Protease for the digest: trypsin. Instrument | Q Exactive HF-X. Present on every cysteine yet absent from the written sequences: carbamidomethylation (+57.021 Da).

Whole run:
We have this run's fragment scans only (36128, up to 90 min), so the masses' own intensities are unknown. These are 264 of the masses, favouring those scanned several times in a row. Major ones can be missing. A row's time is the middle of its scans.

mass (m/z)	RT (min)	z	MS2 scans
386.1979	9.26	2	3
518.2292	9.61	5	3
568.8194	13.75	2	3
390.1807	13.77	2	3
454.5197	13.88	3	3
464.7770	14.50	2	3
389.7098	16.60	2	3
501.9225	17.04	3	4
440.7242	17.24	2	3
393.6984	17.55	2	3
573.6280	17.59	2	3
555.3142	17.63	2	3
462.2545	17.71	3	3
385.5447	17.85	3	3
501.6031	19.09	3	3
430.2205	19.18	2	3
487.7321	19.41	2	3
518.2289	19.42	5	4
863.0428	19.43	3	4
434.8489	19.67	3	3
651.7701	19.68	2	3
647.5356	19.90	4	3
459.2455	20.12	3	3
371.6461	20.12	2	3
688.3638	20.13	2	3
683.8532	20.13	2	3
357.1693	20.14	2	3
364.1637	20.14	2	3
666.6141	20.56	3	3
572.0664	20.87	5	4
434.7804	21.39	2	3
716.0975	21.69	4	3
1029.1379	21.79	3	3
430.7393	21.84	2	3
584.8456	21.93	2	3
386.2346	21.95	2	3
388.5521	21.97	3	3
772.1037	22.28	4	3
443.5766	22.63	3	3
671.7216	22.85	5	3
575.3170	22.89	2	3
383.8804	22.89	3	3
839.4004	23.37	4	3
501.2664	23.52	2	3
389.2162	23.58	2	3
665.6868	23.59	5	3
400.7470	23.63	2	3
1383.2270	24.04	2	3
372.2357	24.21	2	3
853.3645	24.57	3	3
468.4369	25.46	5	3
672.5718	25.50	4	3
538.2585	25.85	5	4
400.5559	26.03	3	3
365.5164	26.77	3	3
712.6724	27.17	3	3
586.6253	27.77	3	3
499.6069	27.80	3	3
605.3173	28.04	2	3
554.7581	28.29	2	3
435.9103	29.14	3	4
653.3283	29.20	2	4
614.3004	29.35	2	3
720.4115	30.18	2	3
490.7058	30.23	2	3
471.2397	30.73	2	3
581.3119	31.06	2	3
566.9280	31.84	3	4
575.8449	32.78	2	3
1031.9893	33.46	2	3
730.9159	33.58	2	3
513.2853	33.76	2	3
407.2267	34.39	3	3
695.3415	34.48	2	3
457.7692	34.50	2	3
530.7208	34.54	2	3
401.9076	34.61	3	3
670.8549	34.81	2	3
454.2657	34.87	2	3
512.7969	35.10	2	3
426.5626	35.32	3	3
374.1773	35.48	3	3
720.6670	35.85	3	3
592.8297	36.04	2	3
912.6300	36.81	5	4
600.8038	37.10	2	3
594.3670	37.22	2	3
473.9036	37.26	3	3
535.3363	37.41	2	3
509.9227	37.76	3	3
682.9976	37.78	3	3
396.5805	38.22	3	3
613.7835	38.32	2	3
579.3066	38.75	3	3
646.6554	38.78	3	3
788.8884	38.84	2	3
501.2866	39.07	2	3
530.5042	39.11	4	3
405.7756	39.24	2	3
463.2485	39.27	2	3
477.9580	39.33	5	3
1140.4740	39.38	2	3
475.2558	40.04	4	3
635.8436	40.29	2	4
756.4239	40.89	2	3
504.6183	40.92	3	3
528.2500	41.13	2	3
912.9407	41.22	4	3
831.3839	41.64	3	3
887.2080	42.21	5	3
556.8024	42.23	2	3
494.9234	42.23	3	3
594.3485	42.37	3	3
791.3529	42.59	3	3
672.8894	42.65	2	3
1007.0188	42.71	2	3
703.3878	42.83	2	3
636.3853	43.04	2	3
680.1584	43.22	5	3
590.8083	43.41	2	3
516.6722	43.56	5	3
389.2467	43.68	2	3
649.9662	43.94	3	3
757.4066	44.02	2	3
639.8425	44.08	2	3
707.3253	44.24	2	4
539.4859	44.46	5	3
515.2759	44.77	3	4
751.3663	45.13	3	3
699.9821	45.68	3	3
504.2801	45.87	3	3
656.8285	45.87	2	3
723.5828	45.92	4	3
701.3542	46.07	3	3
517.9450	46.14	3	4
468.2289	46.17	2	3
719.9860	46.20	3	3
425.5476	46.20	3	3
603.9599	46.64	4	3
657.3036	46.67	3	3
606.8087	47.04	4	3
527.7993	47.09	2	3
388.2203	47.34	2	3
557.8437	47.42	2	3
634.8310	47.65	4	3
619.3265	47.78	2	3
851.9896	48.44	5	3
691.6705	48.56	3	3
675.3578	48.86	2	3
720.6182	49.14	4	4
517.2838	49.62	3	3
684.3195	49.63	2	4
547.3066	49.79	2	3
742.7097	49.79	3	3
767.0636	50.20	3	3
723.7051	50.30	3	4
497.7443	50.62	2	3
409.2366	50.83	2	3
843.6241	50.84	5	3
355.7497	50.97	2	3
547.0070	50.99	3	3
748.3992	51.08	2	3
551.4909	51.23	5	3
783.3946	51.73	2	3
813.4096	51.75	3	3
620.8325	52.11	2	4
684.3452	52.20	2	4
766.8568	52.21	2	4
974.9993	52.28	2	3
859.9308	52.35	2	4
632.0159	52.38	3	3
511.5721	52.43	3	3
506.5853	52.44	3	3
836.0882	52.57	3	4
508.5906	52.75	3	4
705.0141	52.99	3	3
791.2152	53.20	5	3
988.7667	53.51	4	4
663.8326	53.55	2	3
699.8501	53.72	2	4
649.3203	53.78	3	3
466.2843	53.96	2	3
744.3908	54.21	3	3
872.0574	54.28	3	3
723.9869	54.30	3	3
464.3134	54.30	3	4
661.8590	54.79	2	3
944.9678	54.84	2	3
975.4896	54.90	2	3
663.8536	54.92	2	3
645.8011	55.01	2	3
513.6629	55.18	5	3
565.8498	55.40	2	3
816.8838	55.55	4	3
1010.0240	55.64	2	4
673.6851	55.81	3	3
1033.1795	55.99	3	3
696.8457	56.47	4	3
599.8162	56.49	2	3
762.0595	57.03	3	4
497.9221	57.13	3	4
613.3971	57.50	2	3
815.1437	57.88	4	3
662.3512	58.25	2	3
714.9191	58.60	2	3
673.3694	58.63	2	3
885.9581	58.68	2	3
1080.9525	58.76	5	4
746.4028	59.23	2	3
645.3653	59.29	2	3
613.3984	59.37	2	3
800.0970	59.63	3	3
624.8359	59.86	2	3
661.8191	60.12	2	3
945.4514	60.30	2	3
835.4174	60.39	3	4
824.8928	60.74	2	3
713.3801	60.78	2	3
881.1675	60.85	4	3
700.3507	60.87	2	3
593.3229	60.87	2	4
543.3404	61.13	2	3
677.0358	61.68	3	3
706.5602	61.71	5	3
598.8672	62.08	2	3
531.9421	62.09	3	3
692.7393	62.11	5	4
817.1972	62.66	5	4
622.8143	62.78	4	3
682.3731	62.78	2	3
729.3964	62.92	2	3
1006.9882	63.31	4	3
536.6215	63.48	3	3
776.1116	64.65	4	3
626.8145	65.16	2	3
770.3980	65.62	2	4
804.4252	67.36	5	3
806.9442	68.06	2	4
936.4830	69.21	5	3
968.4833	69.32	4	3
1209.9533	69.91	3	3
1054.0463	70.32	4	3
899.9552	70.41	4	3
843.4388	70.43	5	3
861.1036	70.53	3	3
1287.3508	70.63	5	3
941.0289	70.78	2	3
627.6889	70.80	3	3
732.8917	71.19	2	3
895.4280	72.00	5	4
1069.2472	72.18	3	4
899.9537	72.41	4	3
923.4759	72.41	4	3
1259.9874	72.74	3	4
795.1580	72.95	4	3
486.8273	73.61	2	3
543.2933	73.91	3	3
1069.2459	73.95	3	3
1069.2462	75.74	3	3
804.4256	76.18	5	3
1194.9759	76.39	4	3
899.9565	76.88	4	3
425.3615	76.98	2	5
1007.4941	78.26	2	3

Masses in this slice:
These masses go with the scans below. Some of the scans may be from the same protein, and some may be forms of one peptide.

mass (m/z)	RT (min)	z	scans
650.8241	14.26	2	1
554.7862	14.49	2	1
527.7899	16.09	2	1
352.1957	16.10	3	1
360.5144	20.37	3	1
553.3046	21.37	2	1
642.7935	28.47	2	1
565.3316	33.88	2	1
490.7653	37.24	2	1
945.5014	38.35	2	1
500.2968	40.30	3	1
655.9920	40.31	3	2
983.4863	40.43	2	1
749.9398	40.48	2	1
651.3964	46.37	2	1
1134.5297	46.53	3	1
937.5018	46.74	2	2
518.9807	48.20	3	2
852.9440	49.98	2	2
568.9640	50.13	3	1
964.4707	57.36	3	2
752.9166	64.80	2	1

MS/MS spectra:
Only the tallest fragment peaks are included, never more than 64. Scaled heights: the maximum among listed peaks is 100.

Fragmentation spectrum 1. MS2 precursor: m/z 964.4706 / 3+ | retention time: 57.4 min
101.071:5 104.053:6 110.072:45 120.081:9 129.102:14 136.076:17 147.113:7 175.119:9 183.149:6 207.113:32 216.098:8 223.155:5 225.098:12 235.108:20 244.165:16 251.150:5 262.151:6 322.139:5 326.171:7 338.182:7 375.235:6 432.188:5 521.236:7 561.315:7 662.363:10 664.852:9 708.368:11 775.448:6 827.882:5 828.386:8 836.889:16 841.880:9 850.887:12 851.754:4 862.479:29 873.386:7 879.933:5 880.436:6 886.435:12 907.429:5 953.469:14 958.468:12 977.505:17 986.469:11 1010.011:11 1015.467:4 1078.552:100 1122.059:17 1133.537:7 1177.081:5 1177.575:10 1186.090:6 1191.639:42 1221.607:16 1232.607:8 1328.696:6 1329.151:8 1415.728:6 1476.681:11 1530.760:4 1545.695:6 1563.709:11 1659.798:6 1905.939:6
Shortlist:
1. SFSQAQSHIFVEDSHITDSLTWLSR	99%
Annotation: 1078.552: y9 | 110.072: Imm-H | 1191.639: y10 | 207.113: a2 | 862.479: y7 | 235.108: b2 | 977.505: y8 | 1122.059: y19++ | 1221.607: y21++ | 953.469: y16++ | 850.887: b15++ | 886.435: y23+++ | 958.468: parent-H2O+++ | 225.098: int. SH | 1563.709: b14 | 708.368: y12++ | 986.469: b9 | 1476.681: b13 | 1010.011: y17++ | 1177.575: y20-NH3++ | 662.363: y5 | 841.880: b15-H2O++ | 664.852: y11++ | 120.081: Imm-F | 175.119: y1 | 1329.151: y23++ | 1232.607: b11 | 216.098: int. SQ | 338.182: int. SHI | 521.236: b5 | 1133.537: b10 | 873.386: b8 | 561.315: y4 | 1659.798: y14 | 1905.939: y16 | 1415.728: y12 | 1186.090: y20++ | 375.235: y3 | 1328.696: y11 | 1545.695: b14-H2O | 775.448: y6 | 262.151: y2 | 880.436: y15++ M+1 | 251.150: int. HI | 1177.081: y20-H2O++ | 223.155: int. HI-CO | 432.188: b4-H2O | 322.139: b3 | 907.429: b16++ | 101.071: Imm-Q | 879.933: y15++ | 1530.760: y13 | 1015.467: b18++

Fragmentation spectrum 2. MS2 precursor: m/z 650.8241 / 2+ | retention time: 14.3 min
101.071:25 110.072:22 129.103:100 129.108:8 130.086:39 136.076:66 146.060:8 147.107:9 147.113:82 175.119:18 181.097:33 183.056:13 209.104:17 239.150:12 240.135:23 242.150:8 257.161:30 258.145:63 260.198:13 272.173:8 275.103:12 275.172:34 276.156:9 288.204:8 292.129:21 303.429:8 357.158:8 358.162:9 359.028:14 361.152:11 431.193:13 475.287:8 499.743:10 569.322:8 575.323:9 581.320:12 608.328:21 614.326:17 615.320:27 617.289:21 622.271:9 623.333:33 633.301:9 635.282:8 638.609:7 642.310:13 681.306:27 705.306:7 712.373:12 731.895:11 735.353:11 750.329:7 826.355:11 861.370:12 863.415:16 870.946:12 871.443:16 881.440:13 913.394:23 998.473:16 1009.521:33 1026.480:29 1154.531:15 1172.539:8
Shortlist:
1. KDNFNMYLQK	80%
Annotation: 129.103: y1-H2O | 147.113: y1 | 136.076: Imm-Y | 258.145: y2-NH3 | 130.086: y1-NH3 | 275.172: y2 | 257.161: y2-H2O | 1026.480: b8 | 101.071: Imm-Q | 913.394: b7 | 998.473: a8 | 1154.531: b9 | 642.310: parent-NH3++ | 1172.539: y9 | 750.329: b6

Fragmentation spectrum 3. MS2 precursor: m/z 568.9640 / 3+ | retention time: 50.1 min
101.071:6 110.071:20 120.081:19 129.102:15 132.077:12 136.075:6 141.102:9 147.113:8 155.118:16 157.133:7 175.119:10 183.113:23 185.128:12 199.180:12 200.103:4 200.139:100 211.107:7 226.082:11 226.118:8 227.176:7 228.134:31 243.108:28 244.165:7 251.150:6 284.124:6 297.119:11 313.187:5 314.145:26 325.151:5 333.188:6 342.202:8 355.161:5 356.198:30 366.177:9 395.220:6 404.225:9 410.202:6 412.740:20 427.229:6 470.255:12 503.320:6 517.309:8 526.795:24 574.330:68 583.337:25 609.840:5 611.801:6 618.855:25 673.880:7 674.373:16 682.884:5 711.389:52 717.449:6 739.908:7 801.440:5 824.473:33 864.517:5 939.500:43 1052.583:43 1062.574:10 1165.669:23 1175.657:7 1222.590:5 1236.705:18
Shortlist:
1. DSVGQPQEFTLVASVK	90%
Annotation: 120.081: Imm-F | 129.102: y1-H2O | 147.113: y1 | 673.880: y12++ | 101.071: Imm-Q | 503.320: y5 | 717.449: y7 | 284.124: b3-H2O | 609.840: y11++ | 864.517: y8
Another precursor seems to contribute: NLNQALLDLHGLASAR [z=3] - 175.119: y1 | 228.134: b2 | 333.188: y3 | 404.225: y4 | 517.309: y5 | 574.330: y6 | 711.389: y7 | 824.473: y8 | 939.500: y9 | 1052.583: y10 | 1165.669: y11 | 1236.705: y12

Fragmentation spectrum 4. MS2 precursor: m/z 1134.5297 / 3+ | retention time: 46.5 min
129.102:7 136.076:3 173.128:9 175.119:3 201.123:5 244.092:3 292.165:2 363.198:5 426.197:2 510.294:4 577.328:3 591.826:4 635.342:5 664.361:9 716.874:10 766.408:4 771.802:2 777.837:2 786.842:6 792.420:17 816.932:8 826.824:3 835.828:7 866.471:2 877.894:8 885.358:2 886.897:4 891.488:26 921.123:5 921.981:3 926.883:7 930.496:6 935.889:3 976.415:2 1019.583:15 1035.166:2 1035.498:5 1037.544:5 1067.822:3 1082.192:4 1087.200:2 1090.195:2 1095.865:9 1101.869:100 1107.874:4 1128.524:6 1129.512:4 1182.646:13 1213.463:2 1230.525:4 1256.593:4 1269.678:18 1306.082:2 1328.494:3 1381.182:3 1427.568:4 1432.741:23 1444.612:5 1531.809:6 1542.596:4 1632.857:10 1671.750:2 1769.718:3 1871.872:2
Shortlist:
1. SIS[Phospho]GESGERTEDVDQVTVYSYKVQSTITSR	50%
2. SISGES[Phospho]GERTEDVDQVTVYSYKVQSTITSR	45%
These differ only in where the modification sits.
Annotation (best match): 1101.869: parent-H3PO4+++ | 891.488: y8 | 1432.741: y12 | 1269.678: y11 | 792.420: y7 | 1019.583: y9 | 1182.646: y10 | 716.874: y12++ | 1632.857: y14 | 664.361: y6 | 173.128: a2 | 816.932: y14++ | 926.883: b17-H2O++ | 835.828: b15++ | 786.842: b15-H3PO4++ | 1128.524: parent-H2O+++ | 930.496: y16++ | 1531.809: y13 | 201.123: b2 | 635.342: y11++ | 1037.544: y18++ | 1444.612: b14-H3PO4 | 363.198: y3 | 766.408: y13++ | 886.897: b17-H3PO4++ | 510.294: y9++ | 1542.596: b14 | 1256.593: b23-H3PO4++ | 1230.525: b12-H3PO4 | 591.826: y10++ | 1427.568: b13 | 136.076: Imm-Y | 1381.182: y24++ | 1328.494: b12 | 935.889: b17++ | 175.119: y1 | 1067.822: y28+++ | 826.824: b15-H2O++ | 921.981: y16-NH3++ | 577.328: y5 | 1769.718: b16 | 244.092: int. DQ | 1671.750: b16-H3PO4 | 976.415: b18-H2O++ | 866.471: y15++ | 292.165: int. YK | 1213.463: b11 | 771.802: b14++ | 1871.872: b18-H3PO4 | 885.358: b16++

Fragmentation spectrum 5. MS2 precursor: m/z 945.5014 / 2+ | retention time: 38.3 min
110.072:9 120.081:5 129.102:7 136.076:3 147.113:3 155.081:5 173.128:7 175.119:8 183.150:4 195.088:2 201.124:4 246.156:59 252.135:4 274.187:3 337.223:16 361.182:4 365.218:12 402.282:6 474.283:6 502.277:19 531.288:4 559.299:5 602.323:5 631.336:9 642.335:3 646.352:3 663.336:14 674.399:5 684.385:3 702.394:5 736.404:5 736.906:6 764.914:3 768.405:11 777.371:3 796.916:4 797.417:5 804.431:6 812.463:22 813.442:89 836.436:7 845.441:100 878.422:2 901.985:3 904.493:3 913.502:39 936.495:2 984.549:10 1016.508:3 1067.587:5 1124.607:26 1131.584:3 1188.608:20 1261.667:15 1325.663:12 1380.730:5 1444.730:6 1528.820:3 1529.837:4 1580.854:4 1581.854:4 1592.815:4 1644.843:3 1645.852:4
Shortlist:
1. SLPGPIHGM[Oxidation]ATPLAGIDAR	99%
Annotation: 845.441: y17++ | 813.442: y17-CH4SO++ | 246.156: y2 | 913.502: parent-CH4SO++ | 1124.607: y12-CH4SO | 812.463: y8 | 1188.608: y12 | 502.277: int. PGPIH | 1261.667: y13-CH4SO | 663.336: y13++ | 1325.663: y13 | 365.218: int. LPGP | 768.405: y15++ | 984.549: y10 | 110.072: Imm-H | 631.336: y13-CH4SO++ | 175.119: y1 | 836.436: y17-H2O++ | 173.128: a2 | 736.906: y15-CH4SO++ M+1 | 1067.587: y11-CH4SO | 702.394: b7 | 155.081: int. PG | 602.323: y6 | 674.399: a7 | 736.404: y15-CH4SO++ | 559.299: int. PGPIHG | 797.417: y16++ M+1 | 531.288: y5 | 201.124: b2 | 1592.815: y16 | 1581.854: b17-CH4SO M+1 | 1645.852: b17 M+1 | 361.182: y3 | 796.916: y16++ | 1580.854: b17-CH4SO | 252.135: int. PGP | 1131.584: y11 | 764.914: y16-CH4SO++ | 1644.843: b17 | 1528.820: y16-CH4SO | 684.385: b7-H2O | 901.985: y18++ | 195.088: int. HG | 936.495: parent-H2O++

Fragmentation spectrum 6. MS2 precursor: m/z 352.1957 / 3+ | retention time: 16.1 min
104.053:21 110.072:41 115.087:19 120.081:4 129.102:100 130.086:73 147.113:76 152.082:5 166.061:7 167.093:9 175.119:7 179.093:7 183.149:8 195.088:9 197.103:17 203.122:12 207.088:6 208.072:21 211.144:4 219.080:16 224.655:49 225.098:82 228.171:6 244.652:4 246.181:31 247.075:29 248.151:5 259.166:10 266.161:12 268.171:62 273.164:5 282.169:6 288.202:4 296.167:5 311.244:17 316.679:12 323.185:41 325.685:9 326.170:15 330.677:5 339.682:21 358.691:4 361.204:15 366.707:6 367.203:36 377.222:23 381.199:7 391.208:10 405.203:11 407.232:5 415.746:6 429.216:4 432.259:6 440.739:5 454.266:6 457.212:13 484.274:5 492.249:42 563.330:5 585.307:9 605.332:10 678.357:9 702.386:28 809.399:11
Shortlist:
1. SHKPLDMVK	99%
Annotation: 129.102: y1-H2O | 225.098: b2 | 147.113: y1 | 130.086: y1-NH3 | 492.249: y4 | 110.072: Imm-H | 323.185: y8+++ | 246.181: y2 | 247.075: int. DM | 702.386: y6 | 377.222: y3 | 104.053: Imm-M | 339.682: b6++ | 197.103: a2 | 219.080: int. DM-CO | 326.170: int. PLD | 457.212: int. PLDM | 266.161: int. HK | 809.399: b7 | 405.203: b7++ | 605.332: y5 | 678.357: b6 | 183.149: int. PL-CO | 228.171: y2-H2O | 415.746: y7++ | 282.169: b5++ | 207.088: b2-H2O | 454.266: int. KPLD | 484.274: y8++ | 330.677: b6-H2O++ | 563.330: b5 | 273.164: b5-H2O++ | 407.232: y7-NH3++ | 211.144: int. PL

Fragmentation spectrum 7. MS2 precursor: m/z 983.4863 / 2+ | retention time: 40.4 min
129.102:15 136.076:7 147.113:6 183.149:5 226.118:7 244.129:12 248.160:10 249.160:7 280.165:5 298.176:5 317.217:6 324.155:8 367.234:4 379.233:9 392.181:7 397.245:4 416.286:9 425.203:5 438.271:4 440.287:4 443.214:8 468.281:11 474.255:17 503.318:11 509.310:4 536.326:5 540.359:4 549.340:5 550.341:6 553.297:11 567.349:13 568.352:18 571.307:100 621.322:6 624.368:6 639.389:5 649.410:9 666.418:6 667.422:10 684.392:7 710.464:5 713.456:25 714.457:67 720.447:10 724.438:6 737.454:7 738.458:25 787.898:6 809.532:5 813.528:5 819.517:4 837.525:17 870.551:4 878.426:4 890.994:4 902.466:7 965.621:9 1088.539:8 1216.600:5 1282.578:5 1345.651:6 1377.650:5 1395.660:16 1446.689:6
Shortlist:
1. YLDKTEQWSMLPPETK	99%
Annotation: 571.307: y5 | 474.255: y4 | 1395.660: b11 | 129.102: y1-H2O | 553.297: y5-H2O | 248.160: y2 | 1088.539: y9 | 324.155: int. PPE | 684.392: y6 | 902.466: y8 | 249.160: a2 | 136.076: Imm-Y | 392.181: b3 | 1345.651: y11 | 147.113: y1 | 621.322: b5 | 787.898: y13++ | 1446.689: y12 | 1216.600: y10 | 1377.650: b11-H2O | 1282.578: b10 | 425.203: int. PPET | 878.426: b7

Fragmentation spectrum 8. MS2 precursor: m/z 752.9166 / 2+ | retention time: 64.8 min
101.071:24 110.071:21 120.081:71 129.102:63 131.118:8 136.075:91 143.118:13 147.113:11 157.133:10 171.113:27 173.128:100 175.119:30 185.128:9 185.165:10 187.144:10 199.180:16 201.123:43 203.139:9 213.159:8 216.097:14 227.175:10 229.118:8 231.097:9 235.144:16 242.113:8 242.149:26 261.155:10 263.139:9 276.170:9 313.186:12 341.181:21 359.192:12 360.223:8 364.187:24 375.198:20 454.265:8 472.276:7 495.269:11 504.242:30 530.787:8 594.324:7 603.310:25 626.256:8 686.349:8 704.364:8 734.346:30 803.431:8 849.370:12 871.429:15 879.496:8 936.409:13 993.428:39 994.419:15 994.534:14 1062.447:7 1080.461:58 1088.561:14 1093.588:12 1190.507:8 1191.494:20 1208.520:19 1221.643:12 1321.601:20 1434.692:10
Shortlist:
1. VALGAVDTALYAVGGK	90%
Annotation: 136.075: Imm-Y | 129.102: y1-H2O | 171.113: b2 | 143.118: a2 | 1093.588: y11 | 1221.643: y13 | 147.113: y1 | 261.155: y3 | 879.496: y9 | 360.223: y4 | 594.324: y6

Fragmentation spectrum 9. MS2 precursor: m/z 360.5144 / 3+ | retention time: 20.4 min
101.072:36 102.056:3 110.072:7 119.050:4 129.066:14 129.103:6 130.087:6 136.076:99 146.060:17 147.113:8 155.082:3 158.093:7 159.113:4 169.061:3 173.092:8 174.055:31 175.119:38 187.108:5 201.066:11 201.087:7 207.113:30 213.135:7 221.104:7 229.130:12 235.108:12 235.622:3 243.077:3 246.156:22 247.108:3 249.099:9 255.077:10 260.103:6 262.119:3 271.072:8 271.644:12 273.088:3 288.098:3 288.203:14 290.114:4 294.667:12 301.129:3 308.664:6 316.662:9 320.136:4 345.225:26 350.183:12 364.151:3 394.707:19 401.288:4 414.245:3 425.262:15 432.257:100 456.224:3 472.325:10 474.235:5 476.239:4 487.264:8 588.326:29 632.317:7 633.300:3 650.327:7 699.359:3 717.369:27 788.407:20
Shortlist:
1. GAYAEYHLR	99%
Annotation: 136.076: Imm-Y | 175.119: y1 | 101.072: a2 | 207.113: int. AY-CO | 588.326: y4 | 717.369: y5 | 788.407: y6 | 394.707: y6++ | 425.262: y3 | 288.203: y2 | 129.066: b2 | 235.108: int. AY | 350.183: y5-H2O++ | 294.667: y4++ | 173.092: int. AE-CO | 213.135: y3++ | 201.087: int. AE | 110.072: Imm-H | 158.093: y1-NH3 | 476.239: y7++ | 102.056: Imm-E | 301.129: int. YH | 364.151: int. YAE | 699.359: y5-H2O

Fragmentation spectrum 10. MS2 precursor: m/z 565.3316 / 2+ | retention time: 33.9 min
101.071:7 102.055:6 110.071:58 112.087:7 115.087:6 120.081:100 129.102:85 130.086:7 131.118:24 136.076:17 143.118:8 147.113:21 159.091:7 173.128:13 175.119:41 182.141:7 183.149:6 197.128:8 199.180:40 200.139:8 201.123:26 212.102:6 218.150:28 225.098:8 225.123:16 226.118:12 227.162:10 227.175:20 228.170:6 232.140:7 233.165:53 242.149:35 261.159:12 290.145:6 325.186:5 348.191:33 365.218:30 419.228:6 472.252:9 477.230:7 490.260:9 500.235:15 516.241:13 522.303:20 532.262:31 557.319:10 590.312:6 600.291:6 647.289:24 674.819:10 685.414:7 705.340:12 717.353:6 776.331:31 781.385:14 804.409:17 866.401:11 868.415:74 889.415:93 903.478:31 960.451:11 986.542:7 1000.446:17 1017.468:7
Shortlist:
1. IIVVDINSEK	90%
Annotation: 129.102: y1-H2O | 199.180: a2 | 903.478: y8 | 147.113: y1 | 227.175: b2 | 804.409: y7 | 705.340: y6 | 130.086: y1-NH3 | 477.230: y4 | 102.055: Imm-E | 590.312: y5
Another precursor seems to contribute: FLSGSDYAIR [z=2] - 175.119: y1 | 261.159: b2 | 348.191: b3 | 522.303: y4 | 781.385: y7 | 868.415: y8

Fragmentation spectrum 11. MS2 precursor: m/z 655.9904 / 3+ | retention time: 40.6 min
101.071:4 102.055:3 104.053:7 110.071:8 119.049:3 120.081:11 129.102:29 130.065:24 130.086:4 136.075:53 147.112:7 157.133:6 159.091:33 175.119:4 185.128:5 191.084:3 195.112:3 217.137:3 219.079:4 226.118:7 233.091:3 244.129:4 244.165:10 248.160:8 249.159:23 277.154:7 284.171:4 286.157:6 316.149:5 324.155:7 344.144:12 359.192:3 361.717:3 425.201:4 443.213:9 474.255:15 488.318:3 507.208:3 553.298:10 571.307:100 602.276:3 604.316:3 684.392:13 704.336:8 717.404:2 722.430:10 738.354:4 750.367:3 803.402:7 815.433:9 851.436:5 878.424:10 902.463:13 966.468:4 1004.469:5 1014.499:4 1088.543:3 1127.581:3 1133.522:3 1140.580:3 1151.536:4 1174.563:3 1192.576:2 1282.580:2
The same neutral mass as scan 7, at another charge and at about the same time. The peaks in common include scan 7's b10, y1, y2, y4, y5, y6, y8 and y9.
Shortlist:
1. YLDKTEQWSMLPPETK	99%
Annotation: 571.307: y5 | 136.075: Imm-Y | 159.091: Imm-W | 129.102: y1-H2O | 249.159: a2 | 474.255: y4 | 684.392: y6 | 902.463: y8 | 878.424: b7 | 553.298: y5-H2O | 815.433: y7 | 248.160: y2 | 277.154: b2 | 104.053: Imm-M | 324.155: int. PPE | 147.112: y1 | 286.157: y5++ | 244.129: int. DK | 101.071: Imm-Q | 219.079: int. SM | 425.201: int. PPET | 1151.536: b9 | 130.086: y1-NH3 | 1133.522: b9-H2O | 102.055: Imm-E | 1088.543: y9 | 191.084: int. SM-CO | 750.367: b6 | 359.192: y3-H2O | 195.112: int. PP | 1282.580: b10
Another precursor seems to contribute: DDLYVSDAFHK [z=2] - 284.171: y2 | 344.144: b3 | 507.208: b4 | 704.336: y6 | 803.402: y7 | 966.468: y8

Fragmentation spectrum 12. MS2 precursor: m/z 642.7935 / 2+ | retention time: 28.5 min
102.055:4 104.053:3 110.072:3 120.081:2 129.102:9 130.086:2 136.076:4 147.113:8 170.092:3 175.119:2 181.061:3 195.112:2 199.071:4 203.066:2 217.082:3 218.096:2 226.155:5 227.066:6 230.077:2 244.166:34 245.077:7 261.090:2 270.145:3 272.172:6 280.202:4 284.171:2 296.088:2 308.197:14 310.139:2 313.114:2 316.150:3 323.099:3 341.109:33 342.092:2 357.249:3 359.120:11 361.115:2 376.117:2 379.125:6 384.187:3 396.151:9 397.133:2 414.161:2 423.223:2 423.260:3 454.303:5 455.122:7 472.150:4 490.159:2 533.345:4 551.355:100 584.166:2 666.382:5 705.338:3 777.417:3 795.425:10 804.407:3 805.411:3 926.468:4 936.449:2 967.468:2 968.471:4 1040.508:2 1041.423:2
Shortlist:
1. EDNMEDPPLPK	99%
Annotation: 551.355: y5 | 244.166: y2 | 341.109: b3-H2O | 308.197: int. PPL | 359.120: b3 | 795.425: y7 | 129.102: y1-H2O | 147.113: y1 | 245.077: b2 | 227.066: b2-H2O | 226.155: y2-H2O | 454.303: y4 | 666.382: y6 | 102.055: a1 | 926.468: y8 | 472.150: b4-H2O | 104.053: Imm-M | 217.082: a2 | 777.417: y7-H2O | 357.249: y3 | 230.077: int. DN | 130.086: y1-NH3 | 1040.508: y9 | 342.092: b3-NH3 | 490.159: b4 | 361.115: int. DNM | 376.117: int. MED | 1041.423: b9 | 261.090: int. ME | 310.139: int. DPP | 423.223: int. DPPL | 195.112: int. PP

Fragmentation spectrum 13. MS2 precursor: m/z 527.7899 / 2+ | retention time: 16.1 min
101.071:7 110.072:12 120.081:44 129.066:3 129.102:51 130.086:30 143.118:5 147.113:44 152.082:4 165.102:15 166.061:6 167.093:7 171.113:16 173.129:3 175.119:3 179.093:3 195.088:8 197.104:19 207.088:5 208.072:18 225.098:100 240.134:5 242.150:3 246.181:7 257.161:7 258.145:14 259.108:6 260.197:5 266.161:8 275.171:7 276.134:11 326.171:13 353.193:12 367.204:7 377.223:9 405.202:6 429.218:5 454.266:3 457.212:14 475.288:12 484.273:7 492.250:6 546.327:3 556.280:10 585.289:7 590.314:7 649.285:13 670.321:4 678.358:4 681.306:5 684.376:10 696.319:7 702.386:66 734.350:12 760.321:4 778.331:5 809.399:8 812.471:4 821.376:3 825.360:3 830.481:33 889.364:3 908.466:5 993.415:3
Same neutral mass as scan 6, at another charge and at about the same time. Shared peaks include scan 6's b7, b7++, y1, y2, y3, y4, y6 and y8++.
Shortlist:
1. SHKPLDMVK	99%
Annotation: 225.098: b2 | 702.386: y6 | 129.102: y1-H2O | 147.113: y1 | 830.481: y7 | 130.086: y1-NH3 | 197.104: a2 | 457.212: int. PLDM | 326.171: int. PLD | 110.072: Imm-H | 353.193: b3 | 684.376: y6-H2O | 556.280: int. PLDMV | 377.223: y3 | 809.399: b7 | 266.161: int. HK | 246.181: y2 | 484.273: y8++ | 492.250: y4 | 405.202: b7++ | 207.088: b2-H2O | 908.466: b8 | 812.471: y7-H2O | 678.358: b6 | 454.266: int. KPLD

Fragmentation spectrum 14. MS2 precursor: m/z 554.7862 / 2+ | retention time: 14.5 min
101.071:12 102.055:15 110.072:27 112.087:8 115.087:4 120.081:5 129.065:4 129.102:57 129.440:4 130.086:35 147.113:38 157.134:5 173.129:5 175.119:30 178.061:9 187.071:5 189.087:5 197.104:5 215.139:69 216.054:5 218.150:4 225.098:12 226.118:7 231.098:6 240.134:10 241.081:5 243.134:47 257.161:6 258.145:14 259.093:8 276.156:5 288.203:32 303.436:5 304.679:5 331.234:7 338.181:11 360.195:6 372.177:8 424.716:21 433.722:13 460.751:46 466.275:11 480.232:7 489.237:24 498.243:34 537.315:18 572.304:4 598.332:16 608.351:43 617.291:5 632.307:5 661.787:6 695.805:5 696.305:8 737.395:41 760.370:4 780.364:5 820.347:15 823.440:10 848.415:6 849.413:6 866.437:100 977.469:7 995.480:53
Shortlist:
1. IEEEAAKYR	99%
Annotation: 866.437: y7 | 215.139: a2 | 995.480: y8 | 243.134: b2 | 608.351: y5 | 737.395: y6 | 498.243: y8++ | 175.119: y1 | 489.237: y8-H2O++ | 424.716: y7-H2O++ | 537.315: y4 | 102.055: Imm-E | 433.722: y7++ | 338.181: y2 | 466.275: y3 | 112.087: Imm-R-NH3 | 372.177: b3 | 259.093: int. EE | 977.469: y8-H2O | 231.098: int. EE-CO | 849.413: y7-NH3 | 360.195: y6-H2O++ | 241.081: int. EE-H2O | 304.679: y5++

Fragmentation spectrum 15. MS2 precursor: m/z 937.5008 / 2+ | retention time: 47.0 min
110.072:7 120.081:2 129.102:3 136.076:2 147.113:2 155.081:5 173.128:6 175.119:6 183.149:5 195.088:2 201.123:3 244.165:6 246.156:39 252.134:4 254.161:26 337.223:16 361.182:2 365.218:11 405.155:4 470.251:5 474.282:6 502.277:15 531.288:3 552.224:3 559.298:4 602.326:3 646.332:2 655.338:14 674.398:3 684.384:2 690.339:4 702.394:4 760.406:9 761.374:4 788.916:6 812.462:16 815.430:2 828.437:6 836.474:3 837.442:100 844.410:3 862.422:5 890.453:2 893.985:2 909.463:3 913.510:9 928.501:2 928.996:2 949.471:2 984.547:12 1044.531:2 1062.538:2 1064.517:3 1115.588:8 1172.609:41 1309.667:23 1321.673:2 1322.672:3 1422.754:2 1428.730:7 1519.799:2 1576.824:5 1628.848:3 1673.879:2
Compared with scan 5, this peptide measures about 16.00 Da lighter. Recurring here: that scan's b7, y1, y2, y3, y5, y6, y8 and y10. Shifted by that mass, divided by the ion's charge: scan 5's b17 to 1628.848, y11 to 1115.588, y12 to 1172.609, y13 to 1309.667, y13++ to 655.338.
Shortlist:
1. SLPGPIHGMATPLAGIDAR	99%
Annotation: 837.442: y17++ | 1172.609: y12 | 246.156: y2 | 1309.667: y13 | 812.462: y8 | 502.277: int. PGPIH | 655.338: y13++ | 984.547: y10 | 365.218: int. LPGP | 913.510: y9 | 760.406: y15++ | 1115.588: y11 | 110.072: Imm-H | 788.916: y16++ | 173.128: a2 | 828.437: y17-H2O++ | 175.119: y1 | 155.081: int. PG | 1576.824: y16 | 702.394: b7 | 559.298: int. PGPIHG | 252.134: int. PGP | 531.288: y5 | 201.123: b2 | 1628.848: b17 | 674.398: a7 | 602.326: y6 | 1422.754: y14 | 1519.799: y15 | 361.182: y3 | 893.985: y18++ | 928.996: parent-NH3++ | 646.332: y13-H2O++ | 684.384: b7-H2O | 890.453: b9 | 1062.538: b11 | 195.088: int. HG | 1673.879: y17 | 928.501: parent-H2O++ | 1044.531: b11-H2O

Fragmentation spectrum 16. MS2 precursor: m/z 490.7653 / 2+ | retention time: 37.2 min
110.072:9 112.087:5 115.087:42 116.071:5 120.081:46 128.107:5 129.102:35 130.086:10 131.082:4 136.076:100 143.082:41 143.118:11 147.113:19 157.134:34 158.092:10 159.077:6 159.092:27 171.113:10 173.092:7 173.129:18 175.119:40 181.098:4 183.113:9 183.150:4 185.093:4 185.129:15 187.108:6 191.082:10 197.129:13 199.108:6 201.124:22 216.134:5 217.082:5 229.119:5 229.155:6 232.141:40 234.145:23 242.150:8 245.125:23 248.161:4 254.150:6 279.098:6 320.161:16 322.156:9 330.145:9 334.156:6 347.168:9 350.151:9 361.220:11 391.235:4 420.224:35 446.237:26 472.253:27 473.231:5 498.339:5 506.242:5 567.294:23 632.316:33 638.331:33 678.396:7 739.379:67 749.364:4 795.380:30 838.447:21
Shortlist:
1. AAVTAFWSK	99%
Annotation: 739.379: y6 | 120.081: Imm-F | 115.087: a2 | 143.082: b2 | 420.224: y3 | 129.102: y1-H2O | 638.331: y5 | 159.092: Imm-W | 446.237: y8-H2O++ | 234.145: y2 | 567.294: y4 | 838.447: y7 | 147.113: y1 | 320.161: int. TAF | 130.086: y1-NH3 | 242.150: b3 | 216.134: y2-H2O | 506.242: int. TAFW

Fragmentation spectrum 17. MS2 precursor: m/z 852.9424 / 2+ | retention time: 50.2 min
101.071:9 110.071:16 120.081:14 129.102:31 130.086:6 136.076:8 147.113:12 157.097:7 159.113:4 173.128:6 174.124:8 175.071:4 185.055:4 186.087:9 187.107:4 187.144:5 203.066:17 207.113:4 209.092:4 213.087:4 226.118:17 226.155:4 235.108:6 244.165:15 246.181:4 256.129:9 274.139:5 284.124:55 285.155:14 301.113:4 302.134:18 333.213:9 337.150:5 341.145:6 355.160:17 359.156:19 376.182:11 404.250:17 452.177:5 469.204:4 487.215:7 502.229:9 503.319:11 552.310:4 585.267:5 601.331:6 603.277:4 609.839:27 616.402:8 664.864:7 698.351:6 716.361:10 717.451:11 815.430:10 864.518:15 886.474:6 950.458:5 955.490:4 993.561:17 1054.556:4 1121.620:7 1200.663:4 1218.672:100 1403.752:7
Same neutral mass as scan 3, in a different charge state and at about the same time. Recurring here: scan 3's y1, y5, y7, y8 and y11++.
Shortlist:
1. DSVGQPQEFTLVASVK	99%
Annotation: 1218.672: y11 | 284.124: b3-H2O | 129.102: y1-H2O | 609.839: y11++ | 359.156: b4 | 302.134: b3 | 993.561: y9 | 355.160: int. PQE | 226.118: int. QP | 404.250: y4 | 203.066: b2 | 864.518: y8 | 285.155: int. VGQ | 120.081: Imm-F | 147.113: y1 | 503.319: y5 | 717.451: y7 | 716.361: int. PQEFTL | 101.071: Imm-Q | 186.087: int. GQ | 502.229: int. PQEF | 333.213: y3 | 616.402: y6 | 157.097: int. VG | 487.215: b5 | 1121.620: y10 | 664.864: y12-H2O++ | 1403.752: y13 | 130.086: y1-NH3 | 601.331: y11-NH3++ | 341.145: b4-H2O | 337.150: int. PQE-H2O | 274.139: a3 | 603.277: int. PQEFT | 175.071: a2 | 185.055: b2-H2O | 469.204: b5-H2O | 187.107: int. SV | 159.113: int. SV-CO | 246.181: y2 | 552.310: y10-H2O++ | 1200.663: y11-H2O

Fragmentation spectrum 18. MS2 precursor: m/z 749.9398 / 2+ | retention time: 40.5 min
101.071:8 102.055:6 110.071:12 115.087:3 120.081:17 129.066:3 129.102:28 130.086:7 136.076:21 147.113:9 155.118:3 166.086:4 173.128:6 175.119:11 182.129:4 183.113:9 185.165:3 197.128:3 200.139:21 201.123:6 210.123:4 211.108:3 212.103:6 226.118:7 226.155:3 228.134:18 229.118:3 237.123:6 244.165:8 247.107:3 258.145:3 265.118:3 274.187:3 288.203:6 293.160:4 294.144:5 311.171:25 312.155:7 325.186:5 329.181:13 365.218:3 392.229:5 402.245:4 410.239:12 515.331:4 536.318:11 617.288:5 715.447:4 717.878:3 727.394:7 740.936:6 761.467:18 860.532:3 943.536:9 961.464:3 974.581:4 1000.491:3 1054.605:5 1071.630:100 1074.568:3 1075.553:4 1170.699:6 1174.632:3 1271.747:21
Shortlist:
1. QVTVPNVPIRFTK	99%
Annotation: 1071.630: y9 | 129.102: y1-H2O | 311.171: b3-H2O | 1271.747: y11 | 200.139: a2 | 761.467: y6 | 228.134: b2 | 120.081: Imm-F | 329.181: b3 | 410.239: b4-H2O | 536.318: y9++ | 147.113: y1 | 183.113: int. VT-H2O | 101.071: a1 | 130.086: y1-NH3 | 312.155: b3-NH3 | 173.128: int. VT-CO | 212.103: int. PN | 201.123: int. VT | 740.936: parent-H2O++ | 1170.699: y10 | 1054.605: y9-NH3 | 210.123: b2-H2O | 974.581: y8 | 860.532: y7 | 211.108: b2-NH3 | 197.128: int. VP

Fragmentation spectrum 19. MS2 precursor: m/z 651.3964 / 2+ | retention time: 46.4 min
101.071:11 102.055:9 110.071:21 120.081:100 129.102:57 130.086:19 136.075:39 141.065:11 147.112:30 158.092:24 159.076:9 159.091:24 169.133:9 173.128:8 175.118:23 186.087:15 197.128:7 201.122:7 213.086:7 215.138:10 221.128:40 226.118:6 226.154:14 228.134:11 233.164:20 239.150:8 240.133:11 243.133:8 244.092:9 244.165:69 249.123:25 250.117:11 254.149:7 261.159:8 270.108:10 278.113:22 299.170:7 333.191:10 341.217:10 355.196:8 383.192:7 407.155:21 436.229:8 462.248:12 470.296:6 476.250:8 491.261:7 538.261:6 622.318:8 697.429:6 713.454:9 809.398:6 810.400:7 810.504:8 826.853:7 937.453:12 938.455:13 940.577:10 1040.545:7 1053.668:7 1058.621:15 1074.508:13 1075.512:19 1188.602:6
Shortlist:
1. TFLNILIKDPK	99%
Annotation: 120.081: Imm-F | 244.165: y2 | 129.102: y1-H2O | 221.128: a2 | 147.112: y1 | 249.123: b2 | 130.086: y1-NH3 | 1058.621: b9 | 226.154: y2-H2O | 341.217: int. LNI | 940.577: y8 | 713.454: y6 | 476.250: b4 | 1053.668: y9 | 470.296: int. LIKD
Another precursor seems to contribute: QKPDGIFQEDGPVIHQEMIGGFR [z=4] - 175.118: y1 | 436.229: y4 | 809.398: y7 | 937.453: y8 | 1074.508: y9

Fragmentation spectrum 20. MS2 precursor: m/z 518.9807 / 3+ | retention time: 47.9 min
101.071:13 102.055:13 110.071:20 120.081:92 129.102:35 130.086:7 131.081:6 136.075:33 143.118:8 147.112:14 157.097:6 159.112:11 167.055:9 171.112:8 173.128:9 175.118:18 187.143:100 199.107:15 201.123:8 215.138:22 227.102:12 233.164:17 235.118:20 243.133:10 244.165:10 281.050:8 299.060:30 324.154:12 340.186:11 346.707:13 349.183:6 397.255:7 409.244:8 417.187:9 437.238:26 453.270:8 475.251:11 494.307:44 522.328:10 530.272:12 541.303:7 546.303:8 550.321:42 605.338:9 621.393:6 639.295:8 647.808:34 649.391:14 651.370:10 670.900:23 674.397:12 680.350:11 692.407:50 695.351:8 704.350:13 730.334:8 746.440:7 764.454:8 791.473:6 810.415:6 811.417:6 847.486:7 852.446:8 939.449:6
Shortlist:
1. TLPPELLVPTPHLK	99%
Annotation: 187.143: a2 | 692.407: y6 | 494.307: y4 | 550.321: int. PPELL | 129.102: y1-H2O | 437.238: int. LPPE | 670.900: y12++ | 215.138: b2 | 110.071: Imm-H | 649.391: int. PPELLV | 147.112: y1 | 102.055: Imm-E | 346.707: y6++ | 674.397: y6-H2O | 324.154: int. PPE | 340.186: int. PEL | 651.370: b6 | 453.270: int. PELL | 409.244: b4 | 546.303: int. PTPHL | 764.454: b7 | 130.086: y1-NH3 | 397.255: y3 | 746.440: b7-H2O | 791.473: y7

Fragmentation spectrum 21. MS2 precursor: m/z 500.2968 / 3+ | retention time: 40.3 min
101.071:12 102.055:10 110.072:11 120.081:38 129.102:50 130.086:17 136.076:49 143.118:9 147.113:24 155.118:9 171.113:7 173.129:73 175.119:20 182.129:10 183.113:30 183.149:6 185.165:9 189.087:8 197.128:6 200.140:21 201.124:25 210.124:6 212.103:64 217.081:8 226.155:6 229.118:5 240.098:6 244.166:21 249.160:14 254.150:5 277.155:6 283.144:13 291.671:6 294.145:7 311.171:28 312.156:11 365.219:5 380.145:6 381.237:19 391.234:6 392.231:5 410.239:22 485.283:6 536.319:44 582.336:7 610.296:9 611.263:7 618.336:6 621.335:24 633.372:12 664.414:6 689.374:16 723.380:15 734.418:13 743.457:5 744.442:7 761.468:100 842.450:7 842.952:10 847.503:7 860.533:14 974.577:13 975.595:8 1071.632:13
Same neutral mass as scan 18, in a different charge state and at about the same time. The peaks in common include that scan's y1, y6, y7, y8, y9 and y9++.
Shortlist:
1. QVTVPNVPIRFTK	99%
Annotation: 761.468: y6 | 129.102: y1-H2O | 536.319: y9++ | 120.081: Imm-F | 311.171: b3-H2O | 621.335: b6-H2O | 147.113: y1 | 410.239: b4-H2O | 200.140: a2 | 381.237: y6++ | 130.086: y1-NH3 | 860.533: y7 | 1071.632: y9 | 974.577: y8 | 101.071: a1 | 312.156: b3-NH3 | 744.442: y6-NH3 | 664.414: y5 | 210.124: b2-H2O | 743.457: y6-H2O

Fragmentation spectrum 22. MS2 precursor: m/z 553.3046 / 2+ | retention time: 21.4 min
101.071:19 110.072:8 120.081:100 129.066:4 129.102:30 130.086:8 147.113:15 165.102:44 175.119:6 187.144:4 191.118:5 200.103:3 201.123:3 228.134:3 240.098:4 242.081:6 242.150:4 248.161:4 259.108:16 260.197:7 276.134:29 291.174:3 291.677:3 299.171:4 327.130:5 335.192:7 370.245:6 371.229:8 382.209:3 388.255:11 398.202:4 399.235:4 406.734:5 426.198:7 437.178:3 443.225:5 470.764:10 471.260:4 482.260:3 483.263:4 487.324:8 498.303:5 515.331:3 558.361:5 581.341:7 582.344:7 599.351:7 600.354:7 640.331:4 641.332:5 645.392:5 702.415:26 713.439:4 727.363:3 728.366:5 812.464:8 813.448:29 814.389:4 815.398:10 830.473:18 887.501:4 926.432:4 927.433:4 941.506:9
Shortlist:
1. FQQGSAVQLK	99%
Annotation: 120.081: Imm-F | 129.102: y1-H2O | 276.134: b2 | 813.448: y8-NH3 | 702.415: y7 | 101.071: Imm-Q | 830.473: y8 | 259.108: b2-NH3 | 147.113: y1 | 388.255: y3 | 470.764: y9-H2O++ | 941.506: y9-NH3 | 130.086: y1-NH3 | 371.229: y3-NH3 | 812.464: y8-H2O | 487.324: y4 | 260.197: y2 | 370.245: y3-H2O | 558.361: y5 | 406.734: y8-H2O++ | 645.392: y6 | 242.150: int. QL | 471.260: y9-NH3++ | 299.171: int. AVQ | 228.134: int. VQ

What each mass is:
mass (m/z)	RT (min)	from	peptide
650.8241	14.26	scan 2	KDNFNMYLQK (uncertain)
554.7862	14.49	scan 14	IEEEAAKYR
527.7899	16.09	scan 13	SHKPLDMVK
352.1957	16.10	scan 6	SHKPLDMVK
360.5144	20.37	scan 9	GAYAEYHLR
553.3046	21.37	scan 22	FQQGSAVQLK
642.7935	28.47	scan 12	EDNMEDPPLPK
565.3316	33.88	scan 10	IIVVDINSEK
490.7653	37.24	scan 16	AAVTAFWSK
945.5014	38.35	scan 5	SLPGPIHGM[Oxidation]ATPLAGIDAR
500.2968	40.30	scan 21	QVTVPNVPIRFTK
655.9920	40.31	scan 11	YLDKTEQWSMLPPETK
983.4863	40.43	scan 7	YLDKTEQWSMLPPETK
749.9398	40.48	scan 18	QVTVPNVPIRFTK
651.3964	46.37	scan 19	TFLNILIKDPK
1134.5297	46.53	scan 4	SIS[Phospho]GESGERTEDVDQVTVYSYKVQSTITSR (site uncertain)
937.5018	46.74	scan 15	SLPGPIHGMATPLAGIDAR
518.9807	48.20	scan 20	TLPPELLVPTPHLK
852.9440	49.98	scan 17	DSVGQPQEFTLVASVK
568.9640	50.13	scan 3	DSVGQPQEFTLVASVK
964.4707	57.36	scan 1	SFSQAQSHIFVEDSHITDSLTWLSR
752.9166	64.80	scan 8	VALGAVDTALYAVGGK